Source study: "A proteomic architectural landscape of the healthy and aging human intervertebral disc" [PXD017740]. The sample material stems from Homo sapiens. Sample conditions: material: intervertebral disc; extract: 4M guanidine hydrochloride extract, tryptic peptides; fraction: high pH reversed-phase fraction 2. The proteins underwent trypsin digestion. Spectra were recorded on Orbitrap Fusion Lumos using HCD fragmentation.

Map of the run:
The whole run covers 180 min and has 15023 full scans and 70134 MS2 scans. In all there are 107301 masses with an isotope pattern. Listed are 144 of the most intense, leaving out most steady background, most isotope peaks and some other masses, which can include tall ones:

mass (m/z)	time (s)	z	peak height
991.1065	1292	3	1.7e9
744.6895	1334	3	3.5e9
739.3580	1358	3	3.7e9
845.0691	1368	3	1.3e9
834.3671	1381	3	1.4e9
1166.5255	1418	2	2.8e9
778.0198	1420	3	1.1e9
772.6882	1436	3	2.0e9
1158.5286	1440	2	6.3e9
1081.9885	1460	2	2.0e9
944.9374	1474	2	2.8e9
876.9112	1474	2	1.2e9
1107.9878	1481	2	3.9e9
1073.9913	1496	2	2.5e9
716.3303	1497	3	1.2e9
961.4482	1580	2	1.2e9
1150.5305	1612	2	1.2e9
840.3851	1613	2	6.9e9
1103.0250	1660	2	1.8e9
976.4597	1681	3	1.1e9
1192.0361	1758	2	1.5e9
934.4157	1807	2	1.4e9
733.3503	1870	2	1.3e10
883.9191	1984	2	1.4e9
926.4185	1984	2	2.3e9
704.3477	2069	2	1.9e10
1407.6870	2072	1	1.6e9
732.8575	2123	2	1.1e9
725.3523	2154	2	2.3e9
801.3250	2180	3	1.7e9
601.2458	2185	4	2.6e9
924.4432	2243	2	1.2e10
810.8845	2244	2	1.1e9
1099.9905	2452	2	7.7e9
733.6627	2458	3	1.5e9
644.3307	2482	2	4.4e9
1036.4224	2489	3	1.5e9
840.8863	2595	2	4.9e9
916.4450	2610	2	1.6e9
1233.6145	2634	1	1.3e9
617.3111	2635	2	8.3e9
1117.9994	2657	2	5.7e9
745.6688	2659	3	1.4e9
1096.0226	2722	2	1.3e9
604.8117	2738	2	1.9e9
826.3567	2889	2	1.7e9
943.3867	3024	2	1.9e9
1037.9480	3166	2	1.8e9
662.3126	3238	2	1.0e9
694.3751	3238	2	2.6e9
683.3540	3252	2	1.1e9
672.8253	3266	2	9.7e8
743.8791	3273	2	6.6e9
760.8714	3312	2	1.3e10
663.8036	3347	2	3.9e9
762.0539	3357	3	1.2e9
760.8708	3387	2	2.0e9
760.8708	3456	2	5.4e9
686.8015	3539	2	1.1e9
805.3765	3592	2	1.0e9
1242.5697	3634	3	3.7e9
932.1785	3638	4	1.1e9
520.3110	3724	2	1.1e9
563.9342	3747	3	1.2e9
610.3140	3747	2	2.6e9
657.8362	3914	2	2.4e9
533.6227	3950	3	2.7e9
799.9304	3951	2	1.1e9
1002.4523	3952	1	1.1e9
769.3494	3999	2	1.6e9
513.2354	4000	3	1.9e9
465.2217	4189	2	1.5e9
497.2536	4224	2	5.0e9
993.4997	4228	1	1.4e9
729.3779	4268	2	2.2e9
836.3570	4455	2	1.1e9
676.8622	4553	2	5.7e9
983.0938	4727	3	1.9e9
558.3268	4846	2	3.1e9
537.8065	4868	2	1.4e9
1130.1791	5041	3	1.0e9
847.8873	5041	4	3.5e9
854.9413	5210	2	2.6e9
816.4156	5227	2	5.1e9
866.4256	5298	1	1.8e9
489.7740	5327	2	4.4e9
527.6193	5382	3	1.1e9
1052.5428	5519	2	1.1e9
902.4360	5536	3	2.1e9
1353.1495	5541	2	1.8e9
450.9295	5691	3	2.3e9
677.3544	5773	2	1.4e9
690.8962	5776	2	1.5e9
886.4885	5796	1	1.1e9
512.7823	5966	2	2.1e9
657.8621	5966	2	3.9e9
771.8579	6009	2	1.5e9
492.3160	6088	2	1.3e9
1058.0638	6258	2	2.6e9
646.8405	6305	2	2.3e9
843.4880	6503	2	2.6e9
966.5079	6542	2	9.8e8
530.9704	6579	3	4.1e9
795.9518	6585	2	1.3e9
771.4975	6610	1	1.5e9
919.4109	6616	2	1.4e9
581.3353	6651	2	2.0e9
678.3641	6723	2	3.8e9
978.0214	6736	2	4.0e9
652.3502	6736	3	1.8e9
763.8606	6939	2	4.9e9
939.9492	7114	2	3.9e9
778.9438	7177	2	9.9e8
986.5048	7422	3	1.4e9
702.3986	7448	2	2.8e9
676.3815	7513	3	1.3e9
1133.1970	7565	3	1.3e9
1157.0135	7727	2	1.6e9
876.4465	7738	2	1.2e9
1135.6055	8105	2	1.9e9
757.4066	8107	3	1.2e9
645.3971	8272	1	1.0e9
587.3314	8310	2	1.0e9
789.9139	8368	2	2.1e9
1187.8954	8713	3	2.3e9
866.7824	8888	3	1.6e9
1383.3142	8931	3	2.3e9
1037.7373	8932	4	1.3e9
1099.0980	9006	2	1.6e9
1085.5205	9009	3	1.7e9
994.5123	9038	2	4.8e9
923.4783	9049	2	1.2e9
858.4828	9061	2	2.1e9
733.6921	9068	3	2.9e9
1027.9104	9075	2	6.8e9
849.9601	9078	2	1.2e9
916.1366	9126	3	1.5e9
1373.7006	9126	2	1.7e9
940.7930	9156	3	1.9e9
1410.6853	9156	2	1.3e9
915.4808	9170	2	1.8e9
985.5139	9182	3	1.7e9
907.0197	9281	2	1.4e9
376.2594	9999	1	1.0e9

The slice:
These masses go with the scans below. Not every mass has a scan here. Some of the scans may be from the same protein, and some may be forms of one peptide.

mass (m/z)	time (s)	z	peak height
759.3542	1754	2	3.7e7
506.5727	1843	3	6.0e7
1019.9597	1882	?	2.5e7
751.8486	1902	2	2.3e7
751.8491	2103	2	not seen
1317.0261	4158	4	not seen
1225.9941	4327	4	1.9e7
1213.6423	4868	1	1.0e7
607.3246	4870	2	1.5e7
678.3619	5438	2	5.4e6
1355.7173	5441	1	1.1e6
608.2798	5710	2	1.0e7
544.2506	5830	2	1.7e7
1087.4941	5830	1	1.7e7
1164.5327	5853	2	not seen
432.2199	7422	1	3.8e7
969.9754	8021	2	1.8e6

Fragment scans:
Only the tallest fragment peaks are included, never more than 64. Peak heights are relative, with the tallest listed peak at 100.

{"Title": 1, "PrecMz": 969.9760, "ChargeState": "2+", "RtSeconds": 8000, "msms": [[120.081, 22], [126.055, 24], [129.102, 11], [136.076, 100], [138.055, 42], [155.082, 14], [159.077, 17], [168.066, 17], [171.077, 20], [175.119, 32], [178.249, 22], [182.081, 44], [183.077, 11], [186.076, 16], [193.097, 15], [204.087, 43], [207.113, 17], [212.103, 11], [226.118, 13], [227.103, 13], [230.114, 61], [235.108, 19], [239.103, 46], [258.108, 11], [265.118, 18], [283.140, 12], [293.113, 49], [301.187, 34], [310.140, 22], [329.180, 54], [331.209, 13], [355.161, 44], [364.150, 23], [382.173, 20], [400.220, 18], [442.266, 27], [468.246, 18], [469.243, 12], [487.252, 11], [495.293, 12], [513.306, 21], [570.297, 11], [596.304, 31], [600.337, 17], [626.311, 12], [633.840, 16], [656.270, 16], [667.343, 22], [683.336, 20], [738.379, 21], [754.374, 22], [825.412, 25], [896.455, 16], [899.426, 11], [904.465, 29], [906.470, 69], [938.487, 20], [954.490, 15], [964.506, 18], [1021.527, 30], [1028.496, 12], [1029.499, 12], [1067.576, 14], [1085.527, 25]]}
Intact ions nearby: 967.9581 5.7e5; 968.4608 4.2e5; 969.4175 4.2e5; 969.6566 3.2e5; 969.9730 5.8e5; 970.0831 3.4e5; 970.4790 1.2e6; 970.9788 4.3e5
Candidates, best first:
#1 TGAVIASPEQLQAAYEAGY - 99%
Interpreted peaks: imm. Y = 136.076 | b(2) = 159.077 | y(1) = 182.081 | b(3)-18 = 212.103 | b(3) = 230.114 | y(2) = 239.103 | internal EAG = 258.108 | a(4) = 301.187 | y(3) = 310.140 | b(4) = 329.180 | internal PEQ = 355.161 | internal AYE = 364.150 | b(5) = 442.266 | internal PEQL = 468.246 | b(6)-18 = 495.293 | b(6) = 513.306 | internal PEQLQ = 596.304 | b(7) = 600.337 | internal PEQLQA = 667.343 | b(10) = 954.490 | b(11) = 1067.576

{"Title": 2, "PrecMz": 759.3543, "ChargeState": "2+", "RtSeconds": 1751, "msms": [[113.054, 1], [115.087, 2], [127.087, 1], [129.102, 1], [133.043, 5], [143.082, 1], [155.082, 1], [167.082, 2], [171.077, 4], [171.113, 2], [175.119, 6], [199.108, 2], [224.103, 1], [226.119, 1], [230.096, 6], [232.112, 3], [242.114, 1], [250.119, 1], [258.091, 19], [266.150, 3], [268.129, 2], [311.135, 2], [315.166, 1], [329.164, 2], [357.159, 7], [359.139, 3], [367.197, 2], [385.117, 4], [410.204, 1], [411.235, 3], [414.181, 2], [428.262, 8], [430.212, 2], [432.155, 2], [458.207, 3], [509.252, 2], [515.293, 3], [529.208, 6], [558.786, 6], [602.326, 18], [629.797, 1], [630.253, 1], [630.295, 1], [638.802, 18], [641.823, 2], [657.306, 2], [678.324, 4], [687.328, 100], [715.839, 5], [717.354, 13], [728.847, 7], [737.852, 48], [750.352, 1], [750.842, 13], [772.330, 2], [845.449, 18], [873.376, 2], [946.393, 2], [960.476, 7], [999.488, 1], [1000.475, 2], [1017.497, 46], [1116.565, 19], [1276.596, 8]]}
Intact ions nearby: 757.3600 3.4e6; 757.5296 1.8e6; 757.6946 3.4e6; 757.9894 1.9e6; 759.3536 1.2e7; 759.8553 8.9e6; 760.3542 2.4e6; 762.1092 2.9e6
Candidates, best first:
#1 [+43.0058]-TPC[+57.0215]VGDKDSSPGVR - 85%
#2 something unlisted - 15%
Interpreted peaks: internal PG-28 = 127.087 | imm. C(cam) = 133.043 | internal PG = 155.082 | y(1) = 175.119 | b(2)-18 = 224.103 | internal PC[+57.0215]-28 = 230.096 | b(2) = 242.114 | internal PC[+57.0215] = 258.091 | internal PC[+57.0215]V = 357.159 | y(4)-17 = 411.235 | internal PC[+57.0215]VG = 414.181 | y(4) = 428.262 | internal C[+57.0215]VGD = 432.155 | y(10)(2+) = 509.252 | y(5) = 515.293 | internal PC[+57.0215]VGD = 529.208 | y(11)(2+) = 558.786 | y(6) = 602.326 | y(12)-18(2+) = 629.797 | y(12)-17(2+) = 630.295 | y(12)(2+) = 638.802 | internal PC[+57.0215]VGDK = 657.306 | y(13)-18(2+) = 678.324 | y(13)(2+) = 687.328 | y(7) = 717.354 | parent-18(2+) = 750.352 | parent-17(2+) = 750.842 | y(8) = 845.449 | y(9) = 960.476 | y(10)-18 = 999.488 | y(10)-17 = 1000.475 | y(10) = 1017.497 | y(11) = 1116.565 | y(12) = 1276.596

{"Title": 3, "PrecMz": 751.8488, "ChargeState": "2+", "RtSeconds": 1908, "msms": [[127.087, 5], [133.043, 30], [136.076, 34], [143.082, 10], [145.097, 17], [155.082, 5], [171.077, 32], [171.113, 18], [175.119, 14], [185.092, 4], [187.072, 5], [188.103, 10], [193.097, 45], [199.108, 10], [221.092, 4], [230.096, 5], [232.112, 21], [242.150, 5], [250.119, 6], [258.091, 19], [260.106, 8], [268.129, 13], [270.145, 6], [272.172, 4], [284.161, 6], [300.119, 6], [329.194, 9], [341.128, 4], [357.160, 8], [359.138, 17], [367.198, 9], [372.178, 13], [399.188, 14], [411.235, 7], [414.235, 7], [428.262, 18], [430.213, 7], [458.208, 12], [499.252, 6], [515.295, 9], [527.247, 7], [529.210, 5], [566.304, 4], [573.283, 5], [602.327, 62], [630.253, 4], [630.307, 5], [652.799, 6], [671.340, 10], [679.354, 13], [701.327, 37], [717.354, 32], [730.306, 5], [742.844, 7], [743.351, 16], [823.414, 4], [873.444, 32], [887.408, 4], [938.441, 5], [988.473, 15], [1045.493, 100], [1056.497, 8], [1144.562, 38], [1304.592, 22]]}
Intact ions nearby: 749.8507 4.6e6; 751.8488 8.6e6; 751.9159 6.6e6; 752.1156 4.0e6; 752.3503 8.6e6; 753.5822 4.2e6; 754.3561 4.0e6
Against scan 2, the neutral mass is about 15.01 Da lighter. The peaks in common include that scan's y(1), y(4), y(5), y(6) and y(7).
Candidates, best first:
#1 TPC[+57.0215]VGDK[+27.9949]DSSPGVR - 90%
Interpreted peaks: internal PG-28 = 127.087 | imm. C(cam) = 133.043 | internal PG = 155.082 | a(2) = 171.113 | y(1) = 175.119 | internal SP = 185.092 | b(2) = 199.108 | internal PC[+57.0215]-28 = 230.096 | internal C[+57.0215]V-28 = 232.112 | internal PC[+57.0215] = 258.091 | internal C[+57.0215]V = 260.106 | b(3)-18 = 341.128 | internal PC[+57.0215]V = 357.160 | b(3) = 359.138 | y(4)-17 = 411.235 | y(4) = 428.262 | a(4) = 430.213 | b(4) = 458.208 | y(5) = 515.295 | internal PC[+57.0215]VGD = 529.210 | y(6) = 602.327 | b(6) = 630.253 | y(12)(2+) = 652.799 | y(13)(2+) = 701.327 | y(7) = 717.354 | parent-18(2+) = 742.844 | y(8) = 873.444 | y(9) = 988.473 | y(10) = 1045.493 | y(11) = 1144.562 | y(12) = 1304.592

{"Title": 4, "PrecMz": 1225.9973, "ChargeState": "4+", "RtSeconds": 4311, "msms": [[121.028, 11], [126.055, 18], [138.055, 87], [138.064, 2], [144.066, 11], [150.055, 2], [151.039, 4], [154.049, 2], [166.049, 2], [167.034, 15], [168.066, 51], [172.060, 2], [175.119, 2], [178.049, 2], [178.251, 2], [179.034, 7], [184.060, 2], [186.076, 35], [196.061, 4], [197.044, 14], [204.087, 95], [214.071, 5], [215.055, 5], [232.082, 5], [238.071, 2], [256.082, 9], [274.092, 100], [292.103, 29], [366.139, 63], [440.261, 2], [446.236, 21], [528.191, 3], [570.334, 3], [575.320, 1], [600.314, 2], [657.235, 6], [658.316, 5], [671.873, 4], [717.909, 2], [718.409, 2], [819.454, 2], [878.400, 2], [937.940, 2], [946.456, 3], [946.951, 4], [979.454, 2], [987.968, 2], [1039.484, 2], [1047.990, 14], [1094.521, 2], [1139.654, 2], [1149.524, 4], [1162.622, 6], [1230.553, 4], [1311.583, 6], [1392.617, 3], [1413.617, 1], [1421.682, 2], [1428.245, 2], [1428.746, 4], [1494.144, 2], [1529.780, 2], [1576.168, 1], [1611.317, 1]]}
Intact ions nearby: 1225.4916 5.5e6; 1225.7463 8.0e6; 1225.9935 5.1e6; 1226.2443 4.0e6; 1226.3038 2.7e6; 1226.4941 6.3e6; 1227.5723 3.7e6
Candidates, best first:
#1 TVYVHANQTGYPDPSSR plus an N-glycan near 3009 Da; its composition is open - 90%
Interpreted peaks: ox HexNAc fragment = 138.055 | ox HexNAc fragment = 144.066 | ox HexNAc-2H2O = 168.066 | y(1) = 175.119 | ox HexNAc-H2O = 186.076 | ox HexNAc = 204.087 | ox NeuAc-H2O = 274.092 | ox NeuAc = 292.103 | ox HexHexNAc = 366.139 | y(4) = 446.236 | ox Hex2HexNAc = 528.191 | b(5) = 600.314 | ox HexHexNAcNeuAc = 657.235 | y(6) = 658.316 | y(8) = 878.400 | Y0(2+) = 946.456 | Y0(2+) isotope = 946.951 | y(9) = 979.454 | Y1(2+) = 1047.990 | Y2(2+) = 1149.524 | Y3(2+) = 1230.553 | Y4(2+) = 1311.583 | Y5(2+) = 1392.617

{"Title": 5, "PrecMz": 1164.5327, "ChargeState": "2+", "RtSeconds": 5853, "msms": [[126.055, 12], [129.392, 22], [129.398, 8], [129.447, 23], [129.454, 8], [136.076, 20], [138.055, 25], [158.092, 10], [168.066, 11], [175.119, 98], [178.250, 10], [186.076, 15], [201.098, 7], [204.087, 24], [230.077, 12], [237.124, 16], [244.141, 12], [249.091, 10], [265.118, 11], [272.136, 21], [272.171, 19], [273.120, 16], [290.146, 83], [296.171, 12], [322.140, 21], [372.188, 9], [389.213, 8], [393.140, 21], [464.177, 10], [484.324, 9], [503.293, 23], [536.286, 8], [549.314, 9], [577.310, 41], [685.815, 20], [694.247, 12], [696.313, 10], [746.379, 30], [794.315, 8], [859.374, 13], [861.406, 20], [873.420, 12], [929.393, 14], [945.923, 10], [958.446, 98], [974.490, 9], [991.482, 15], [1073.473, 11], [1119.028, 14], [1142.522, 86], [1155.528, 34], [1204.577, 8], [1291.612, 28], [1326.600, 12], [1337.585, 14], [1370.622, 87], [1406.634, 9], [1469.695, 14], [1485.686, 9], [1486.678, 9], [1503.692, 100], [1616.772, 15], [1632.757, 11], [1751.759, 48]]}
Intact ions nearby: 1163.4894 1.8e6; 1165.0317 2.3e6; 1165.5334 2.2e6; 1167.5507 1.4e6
Candidates, best first:
#1 TYGVRPSTETYDVYC[+57.0215]FVDR - 99%
Interpreted peaks: imm. Y = 136.076 | y(1)-17 = 158.092 | y(1) = 175.119 | a(2) = 237.124 | b(2) = 265.118 | y(2)-18 = 272.136 | y(2)-17 = 273.120 | y(2) = 290.146 | b(3) = 322.140 | y(3)-17 = 372.188 | y(3) = 389.213 | y(4) = 536.286 | a(5) = 549.314 | b(5) = 577.310 | b(12)(2+) = 685.815 | y(5) = 696.313 | y(6) = 859.374 | y(15)-17(2+) = 945.923 | y(7) = 958.446 | b(9) = 991.482 | y(8) = 1073.473 | parent-18(2+) = 1155.528 | y(10) = 1337.585 | b(12) = 1370.622 | b(13) = 1469.695 | b(14) = 1632.757 | y(14) = 1751.759
Probably co-isolated: NDYATM[+15.9949]LPDSTEIDQDTINR (2+, m/z 1164.52): b(2) = 230.077 | b(3) = 393.140 | b(4) = 464.177 | y(4) = 503.293 | y(6) = 746.379 | y(7) = 861.406 | y(8) = 974.490 | y(10) = 1204.577 | y(11) = 1291.612 | y(12) = 1406.634 | y(13) = 1503.692 | y(14) = 1616.772

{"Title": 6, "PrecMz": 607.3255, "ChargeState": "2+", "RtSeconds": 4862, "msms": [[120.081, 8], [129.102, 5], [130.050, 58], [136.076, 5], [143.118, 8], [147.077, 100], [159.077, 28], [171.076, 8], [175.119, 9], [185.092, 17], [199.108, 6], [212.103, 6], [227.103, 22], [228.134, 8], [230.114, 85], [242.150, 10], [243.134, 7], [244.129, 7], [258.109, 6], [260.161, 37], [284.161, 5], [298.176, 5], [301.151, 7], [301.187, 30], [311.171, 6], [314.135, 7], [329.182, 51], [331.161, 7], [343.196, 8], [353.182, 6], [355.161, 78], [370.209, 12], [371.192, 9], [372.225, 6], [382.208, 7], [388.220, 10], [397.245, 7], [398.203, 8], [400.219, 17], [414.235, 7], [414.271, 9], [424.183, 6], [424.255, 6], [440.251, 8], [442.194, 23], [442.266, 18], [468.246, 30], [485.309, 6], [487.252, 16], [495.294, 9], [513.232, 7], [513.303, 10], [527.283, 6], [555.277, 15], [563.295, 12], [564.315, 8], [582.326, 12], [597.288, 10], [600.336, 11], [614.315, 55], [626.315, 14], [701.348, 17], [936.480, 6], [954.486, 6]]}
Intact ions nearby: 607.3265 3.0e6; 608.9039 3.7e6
Relative to scan 1, the neutral mass is about 725.30 Da lighter. Recurring here: scan 1's b(2), b(3), b(4), b(5), b(6), b(7) and b(10).
Candidates, best first:
#1 TGAVIASPEQLQ - 99%
Interpreted peaks: y(1)-17 = 130.050 | y(1) = 147.077 | b(2) = 159.077 | internal SP = 185.092 | internal PE-28 = 199.108 | b(3)-18 = 212.103 | internal PE = 227.103 | internal GAV = 228.134 | b(3) = 230.114 | y(2)-18 = 242.150 | y(2)-17 = 243.134 | internal EQ = 258.109 | y(2) = 260.161 | a(4) = 301.187 | b(4)-18 = 311.171 | internal SPE = 314.135 | b(4) = 329.182 | internal PEQ = 355.161 | y(3)-18 = 370.209 | y(3)-17 = 371.192 | y(3) = 388.220 | a(5) = 414.271 | b(5)-18 = 424.255 | internal SPEQ = 442.194 | b(5) = 442.266 | internal PEQL = 468.246 | a(6) = 485.309 | b(6)-18 = 495.294 | b(6) = 513.303 | b(7)-18 = 582.326 | y(5)-17 = 597.288 | b(7) = 600.336 | y(5) = 614.315 | y(6) = 701.348 | b(10)-18 = 936.480 | b(10) = 954.486

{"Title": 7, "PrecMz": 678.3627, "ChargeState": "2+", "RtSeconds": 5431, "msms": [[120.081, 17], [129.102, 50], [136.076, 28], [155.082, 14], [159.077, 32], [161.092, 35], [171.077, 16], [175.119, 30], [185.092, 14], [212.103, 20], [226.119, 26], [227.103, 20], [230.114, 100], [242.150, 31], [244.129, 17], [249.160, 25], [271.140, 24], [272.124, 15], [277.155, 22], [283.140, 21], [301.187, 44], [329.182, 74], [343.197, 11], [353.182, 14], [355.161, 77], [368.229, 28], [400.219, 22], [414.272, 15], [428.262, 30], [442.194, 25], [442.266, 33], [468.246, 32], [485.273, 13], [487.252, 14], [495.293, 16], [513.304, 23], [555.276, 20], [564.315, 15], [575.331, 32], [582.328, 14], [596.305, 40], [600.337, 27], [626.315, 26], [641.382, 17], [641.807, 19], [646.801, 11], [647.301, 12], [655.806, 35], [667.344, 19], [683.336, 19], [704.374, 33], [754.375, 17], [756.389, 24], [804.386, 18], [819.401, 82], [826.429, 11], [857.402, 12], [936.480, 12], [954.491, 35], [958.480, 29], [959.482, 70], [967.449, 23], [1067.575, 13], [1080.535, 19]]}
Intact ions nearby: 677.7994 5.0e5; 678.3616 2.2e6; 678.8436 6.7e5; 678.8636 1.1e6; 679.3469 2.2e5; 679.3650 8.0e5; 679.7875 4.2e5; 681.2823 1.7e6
Against scan 6, this peptide measures about 142.07 Da heavier. Shared peaks include that scan's b(2), b(3), b(4), b(5), b(6), b(7) and b(10). Moved by the same mass: scan 6's y(5) to 756.389 (y(7) here).
Candidates, best first:
#1 TGAVIASPEQLQAA - 99%
Interpreted peaks: b(2) = 159.077 | y(2) = 161.092 | b(3)-18 = 212.103 | b(3) = 230.114 | y(3)-18 = 271.140 | y(3)-17 = 272.124 | a(4) = 301.187 | b(4) = 329.182 | internal PEQ = 355.161 | a(5) = 414.272 | internal SPEQ = 442.194 | b(5) = 442.266 | internal PEQL = 468.246 | b(6)-18 = 495.293 | b(6) = 513.304 | b(7)-18 = 582.328 | internal PEQLQ = 596.305 | b(7) = 600.337 | internal PEQLQA = 667.344 | y(7) = 756.389 | b(9) = 826.429 | b(10)-18 = 936.480 | b(10) = 954.491 | b(11) = 1067.575

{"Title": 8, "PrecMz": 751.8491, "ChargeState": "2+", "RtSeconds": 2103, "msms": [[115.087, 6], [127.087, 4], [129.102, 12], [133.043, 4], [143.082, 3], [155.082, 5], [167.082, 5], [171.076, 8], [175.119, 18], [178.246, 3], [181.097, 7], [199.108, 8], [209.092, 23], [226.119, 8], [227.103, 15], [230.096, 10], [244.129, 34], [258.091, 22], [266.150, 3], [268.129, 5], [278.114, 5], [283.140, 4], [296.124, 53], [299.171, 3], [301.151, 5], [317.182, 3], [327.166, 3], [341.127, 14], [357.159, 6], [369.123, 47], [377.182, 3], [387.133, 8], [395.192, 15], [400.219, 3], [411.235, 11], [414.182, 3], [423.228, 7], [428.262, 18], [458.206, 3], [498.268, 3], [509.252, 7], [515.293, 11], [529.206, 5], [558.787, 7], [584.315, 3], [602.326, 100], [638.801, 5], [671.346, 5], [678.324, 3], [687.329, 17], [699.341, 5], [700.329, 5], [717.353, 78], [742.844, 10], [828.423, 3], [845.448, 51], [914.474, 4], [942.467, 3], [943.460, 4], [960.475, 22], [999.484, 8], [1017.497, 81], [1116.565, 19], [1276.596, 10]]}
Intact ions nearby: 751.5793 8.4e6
The same precursor as scan 3, but 3 min later. A modification may sit on another residue here, which would move the fragments between the two sites. Recurring here: scan 3's y(1), y(4), y(5), y(6) and y(7).
Candidates, best first:
#1 [+27.9949]-TPC[+57.0215]VGDKDSSPGVR - 85%
#2 T[+27.9949]PC[+57.0215]VGDKDSSPGVR - 5%
Same sequence; the site is what is uncertain.
Interpreted peaks (first sequence): internal PG-28 = 127.087 | imm. C(cam) = 133.043 | internal PG = 155.082 | y(1) = 175.119 | a(2) = 199.108 | b(2)-18 = 209.092 | b(2) = 227.103 | internal PC[+57.0215]-28 = 230.096 | internal DK = 244.129 | internal PC[+57.0215] = 258.091 | internal GDK = 301.151 | internal PC[+57.0215]V = 357.159 | b(3)-18 = 369.123 | b(3) = 387.133 | internal VGDK = 400.219 | y(4)-17 = 411.235 | internal PC[+57.0215]VG = 414.182 | y(8)(2+) = 423.228 | y(4) = 428.262 | y(5)-17 = 498.268 | y(10)(2+) = 509.252 | y(5) = 515.293 | internal PC[+57.0215]VGD = 529.206 | y(11)(2+) = 558.787 | y(6)-18 = 584.315 | y(6) = 602.326 | y(12)(2+) = 638.801 | y(13)-18(2+) = 678.324 | y(13)(2+) = 687.329 | y(7)-18 = 699.341 | y(7)-17 = 700.329 | y(7) = 717.353 | parent-18(2+) = 742.844 | y(8)-17 = 828.423 | y(8) = 845.448 | y(9)-18 = 942.467 | y(9) = 960.475 | y(10)-18 = 999.484 | y(10) = 1017.497 | y(11) = 1116.565 | y(12) = 1276.596

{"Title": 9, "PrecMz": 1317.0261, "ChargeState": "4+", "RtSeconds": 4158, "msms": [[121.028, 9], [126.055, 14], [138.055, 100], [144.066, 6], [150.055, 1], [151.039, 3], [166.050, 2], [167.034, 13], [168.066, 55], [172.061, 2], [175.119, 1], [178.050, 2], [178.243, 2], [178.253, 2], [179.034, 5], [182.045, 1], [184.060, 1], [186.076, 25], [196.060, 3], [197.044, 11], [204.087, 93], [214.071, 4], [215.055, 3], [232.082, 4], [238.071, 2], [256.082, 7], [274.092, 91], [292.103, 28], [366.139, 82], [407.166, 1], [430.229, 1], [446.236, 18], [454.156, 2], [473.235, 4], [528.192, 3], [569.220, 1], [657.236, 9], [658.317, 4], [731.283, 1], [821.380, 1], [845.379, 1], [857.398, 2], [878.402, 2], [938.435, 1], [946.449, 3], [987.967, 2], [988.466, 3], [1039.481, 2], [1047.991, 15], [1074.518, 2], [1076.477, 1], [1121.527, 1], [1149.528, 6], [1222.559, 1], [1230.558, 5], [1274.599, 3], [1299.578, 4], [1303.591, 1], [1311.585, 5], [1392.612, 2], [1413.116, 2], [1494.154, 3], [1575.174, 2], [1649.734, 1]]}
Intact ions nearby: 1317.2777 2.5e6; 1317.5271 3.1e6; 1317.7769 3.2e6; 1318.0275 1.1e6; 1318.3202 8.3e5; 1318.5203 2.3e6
Candidates, best first:
#1 TVYVHANQTGYPDPSSR carrying about 3373 Da of N-glycan of unsettled composition - 90%
Interpreted peaks: ox HexNAc fragment = 138.055 | ox HexNAc fragment = 144.066 | ox HexNAc-2H2O = 168.066 | y(1) = 175.119 | ox HexNAc-H2O = 186.076 | ox HexNAc = 204.087 | ox NeuAc-H2O = 274.092 | ox NeuAc = 292.103 | ox HexHexNAc = 366.139 | y(4) = 446.236 | ox Hex2HexNAc = 528.192 | ox HexHexNAcNeuAc = 657.236 | y(6) = 658.317 | y(7) = 821.380 | y(8) = 878.402 | Y0(2+) = 946.449 | Y1(2+) = 1047.991 | Y2(2+) = 1149.528 | Y2+Fuc(2+) = 1222.559 | Y3(2+) = 1230.558 | Y4(2+) = 1311.585 | Y5(2+) = 1392.612

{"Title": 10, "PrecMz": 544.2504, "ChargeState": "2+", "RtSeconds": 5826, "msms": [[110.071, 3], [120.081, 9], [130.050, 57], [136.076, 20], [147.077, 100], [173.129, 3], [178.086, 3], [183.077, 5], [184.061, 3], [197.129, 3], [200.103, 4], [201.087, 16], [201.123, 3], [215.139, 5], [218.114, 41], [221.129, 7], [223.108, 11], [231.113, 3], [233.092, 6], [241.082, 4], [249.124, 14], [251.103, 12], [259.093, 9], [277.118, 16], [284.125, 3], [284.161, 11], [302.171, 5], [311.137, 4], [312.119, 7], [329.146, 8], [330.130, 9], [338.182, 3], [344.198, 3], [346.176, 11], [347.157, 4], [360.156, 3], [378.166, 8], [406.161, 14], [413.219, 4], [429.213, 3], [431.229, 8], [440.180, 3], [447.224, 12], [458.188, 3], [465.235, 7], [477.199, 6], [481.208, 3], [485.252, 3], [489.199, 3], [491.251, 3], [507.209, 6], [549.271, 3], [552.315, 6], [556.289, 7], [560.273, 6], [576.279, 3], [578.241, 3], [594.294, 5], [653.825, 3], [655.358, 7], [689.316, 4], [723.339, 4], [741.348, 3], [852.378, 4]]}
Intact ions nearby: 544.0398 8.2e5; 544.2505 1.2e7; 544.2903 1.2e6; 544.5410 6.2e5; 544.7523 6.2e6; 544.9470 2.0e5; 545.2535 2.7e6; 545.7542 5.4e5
Candidates, best first:
#1 YSLTFEEAQ - 99%
Interpreted peaks: imm. F = 120.081 | y(1)-17 = 130.050 | imm. Y = 136.076 | y(1) = 147.077 | internal SL-28 = 173.129 | internal LT-18 = 197.129 | y(2)-18 = 200.103 | y(2)-17 = 201.087 | internal SL = 201.123 | internal LT = 215.139 | y(2) = 218.114 | internal TF-28 = 221.129 | a(2) = 223.108 | internal TF-18 = 231.113 | b(2)-18 = 233.092 | internal EE-18 = 241.082 | internal TF = 249.124 | b(2) = 251.103 | internal EE = 259.093 | internal FE = 277.118 | internal SLT-18 = 284.161 | internal SLT = 302.171 | y(3)-18 = 329.146 | y(3)-17 = 330.130 | b(3)-18 = 346.176 | y(3) = 347.157 | internal TFE-18 = 360.156 | internal TFE = 378.166 | internal FEE = 406.161 | b(4)-18 = 447.224 | y(4)-18 = 458.188 | b(4) = 465.235 | internal FEEA = 477.199 | internal LTFE = 491.251 | internal TFEE = 507.209 | b(5)-18 = 594.294 | b(6)-18 = 723.339 | b(6) = 741.348 | b(7)-18 = 852.378

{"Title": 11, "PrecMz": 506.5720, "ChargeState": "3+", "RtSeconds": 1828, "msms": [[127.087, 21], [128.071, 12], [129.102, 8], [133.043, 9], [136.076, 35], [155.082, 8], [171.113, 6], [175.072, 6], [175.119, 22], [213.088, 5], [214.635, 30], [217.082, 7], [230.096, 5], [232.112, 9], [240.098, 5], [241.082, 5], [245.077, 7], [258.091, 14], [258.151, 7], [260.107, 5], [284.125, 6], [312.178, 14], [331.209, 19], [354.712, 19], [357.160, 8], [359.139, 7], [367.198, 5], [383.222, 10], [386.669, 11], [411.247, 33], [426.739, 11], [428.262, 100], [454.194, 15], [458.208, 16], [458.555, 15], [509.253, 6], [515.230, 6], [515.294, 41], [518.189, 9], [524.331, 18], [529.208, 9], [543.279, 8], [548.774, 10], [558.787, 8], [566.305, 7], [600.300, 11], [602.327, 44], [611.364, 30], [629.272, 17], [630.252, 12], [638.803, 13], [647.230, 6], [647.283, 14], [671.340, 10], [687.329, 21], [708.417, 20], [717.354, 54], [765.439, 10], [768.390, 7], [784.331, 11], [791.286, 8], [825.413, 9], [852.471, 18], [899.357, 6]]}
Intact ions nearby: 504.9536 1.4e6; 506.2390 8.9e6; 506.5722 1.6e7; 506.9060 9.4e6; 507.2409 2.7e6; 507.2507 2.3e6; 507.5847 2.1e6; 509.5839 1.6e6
Same neutral mass as scan 2, at another charge. Shared peaks include scan 2's y(4), y(5), y(6), y(7), y(10)(2+), y(11)(2+), y(12)(2+) and y(13)(2+).
Candidates, best first:
#1 [+43.0058]-TPC[+57.0215]VGDKDSSPGVR - 80%
#2 TPC[+57.0215]VGDK[+43.0058]DSSPGVR - 10%
Same sequence; the site is what is uncertain.
Interpreted peaks (first sequence): imm. C(cam) = 133.043 | y(1) = 175.119 | y(4)(2+) = 214.635 | y(5)(2+) = 258.151 | y(3) = 331.209 | internal PC[+57.0215]V = 357.160 | y(4) = 428.262 | y(13)(3+) = 458.555 | y(10)(2+) = 509.253 | y(5) = 515.294 | internal PC[+57.0215]VGD = 529.208 | y(11)(2+) = 558.787 | y(6) = 602.327 | y(12)(2+) = 638.803 | y(13)(2+) = 687.329 | y(7) = 717.354 | b(7)-17 = 784.331 | b(8)-17 = 899.357
Probably co-isolated: QEYDESGPSIVHR (3+, m/z 506.24): y(2) = 312.178 | y(3) = 411.247 | y(4) = 524.331 | y(5) = 611.364 | y(6) = 708.417 | y(7) = 765.439 | y(8) = 852.471

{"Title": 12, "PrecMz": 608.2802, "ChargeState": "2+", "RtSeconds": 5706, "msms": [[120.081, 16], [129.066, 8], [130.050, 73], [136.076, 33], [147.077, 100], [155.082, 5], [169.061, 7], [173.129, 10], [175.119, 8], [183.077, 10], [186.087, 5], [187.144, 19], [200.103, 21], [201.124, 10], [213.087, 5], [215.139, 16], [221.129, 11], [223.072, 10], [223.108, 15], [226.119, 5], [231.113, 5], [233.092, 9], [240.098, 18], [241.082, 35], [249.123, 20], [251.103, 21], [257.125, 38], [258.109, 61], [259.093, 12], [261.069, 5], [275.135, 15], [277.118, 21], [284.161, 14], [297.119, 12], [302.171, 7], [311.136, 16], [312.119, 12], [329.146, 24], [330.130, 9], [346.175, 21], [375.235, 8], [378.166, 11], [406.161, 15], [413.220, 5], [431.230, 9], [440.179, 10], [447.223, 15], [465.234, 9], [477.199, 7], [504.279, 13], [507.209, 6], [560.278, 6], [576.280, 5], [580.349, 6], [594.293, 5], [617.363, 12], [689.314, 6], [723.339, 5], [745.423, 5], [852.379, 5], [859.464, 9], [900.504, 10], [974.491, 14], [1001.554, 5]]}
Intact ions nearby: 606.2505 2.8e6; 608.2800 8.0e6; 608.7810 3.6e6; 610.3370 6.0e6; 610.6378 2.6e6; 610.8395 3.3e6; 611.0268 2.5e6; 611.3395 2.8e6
Against scan 10, the neutral mass is about 128.06 Da heavier. Recurring here: scan 10's b(2), b(4) and y(1). Shifted by that mass: that scan's y(2) to 346.175 (y(3) here).
Candidates, best first:
#1 YSLTFEEAQQ - 99%
Interpreted peaks: imm. F = 120.081 | y(1)-18 = 129.066 | y(1)-17 = 130.050 | imm. Y = 136.076 | y(1) = 147.077 | internal SL-28 = 173.129 | internal LT-28 = 187.144 | internal AQ = 200.103 | internal SL = 201.124 | internal LT = 215.139 | internal TF-28 = 221.129 | a(2) = 223.108 | internal TF-18 = 231.113 | b(2)-18 = 233.092 | internal EE-18 = 241.082 | internal TF = 249.123 | b(2) = 251.103 | y(2)-18 = 257.125 | y(2)-17 = 258.109 | internal EE = 259.093 | y(2) = 275.135 | internal FE = 277.118 | internal SLT-18 = 284.161 | internal SLT = 302.171 | internal EEA-18 = 312.119 | y(3)-17 = 329.146 | internal EEA = 330.130 | y(3) = 346.175 | internal TFE = 378.166 | internal FEE = 406.161 | b(4)-18 = 447.223 | b(4) = 465.234 | internal FEEA = 477.199 | internal TFEE = 507.209 | b(5)-18 = 594.293 | b(6)-18 = 723.339 | y(7) = 852.379

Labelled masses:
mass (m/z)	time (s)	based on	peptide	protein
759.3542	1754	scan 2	[+43.0058]-TPC[+57.0215]VGDKDSSPGVR	ACAN
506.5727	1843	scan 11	[+43.0058]-TPC[+57.0215]VGDKDSSPGVR (site uncertain)	ACAN
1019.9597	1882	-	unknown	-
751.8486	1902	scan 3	TPC[+57.0215]VGDK[+27.9949]DSSPGVR	ACAN
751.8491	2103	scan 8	[+27.9949]-TPC[+57.0215]VGDKDSSPGVR (site uncertain)	ACAN
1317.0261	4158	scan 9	TVYVHANQTGYPDPSSR, glycosylated (about 3373 Da of glycan, composition uncertain)	ACAN
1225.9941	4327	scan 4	TVYVHANQTGYPDPSSR carrying about 3009 Da of N-glycan of unsettled composition	ACAN
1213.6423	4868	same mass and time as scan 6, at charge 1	TGAVIASPEQLQ	ACAN
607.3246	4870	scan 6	TGAVIASPEQLQ	ACAN
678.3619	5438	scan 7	TGAVIASPEQLQAA	ACAN
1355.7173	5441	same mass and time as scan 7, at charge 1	TGAVIASPEQLQAA	ACAN
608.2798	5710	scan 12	YSLTFEEAQQ	ACAN
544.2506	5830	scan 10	YSLTFEEAQ	ACAN
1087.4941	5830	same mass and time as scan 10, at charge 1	YSLTFEEAQ	ACAN
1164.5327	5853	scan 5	TYGVRPSTETYDVYC[+57.0215]FVDR	ACAN
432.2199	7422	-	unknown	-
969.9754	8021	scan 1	TGAVIASPEQLQAAYEAGY	ACAN

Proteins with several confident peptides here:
- Scans 1, 2, 3, 4, 5, 6, 7, 8, 9, 10, 11 and 12: 8 peptides of Aggrecan core protein (ACAN, P16112). These scans cover residues 327-343, 489-498, 503-521 and 543-575 of its 2530 residues.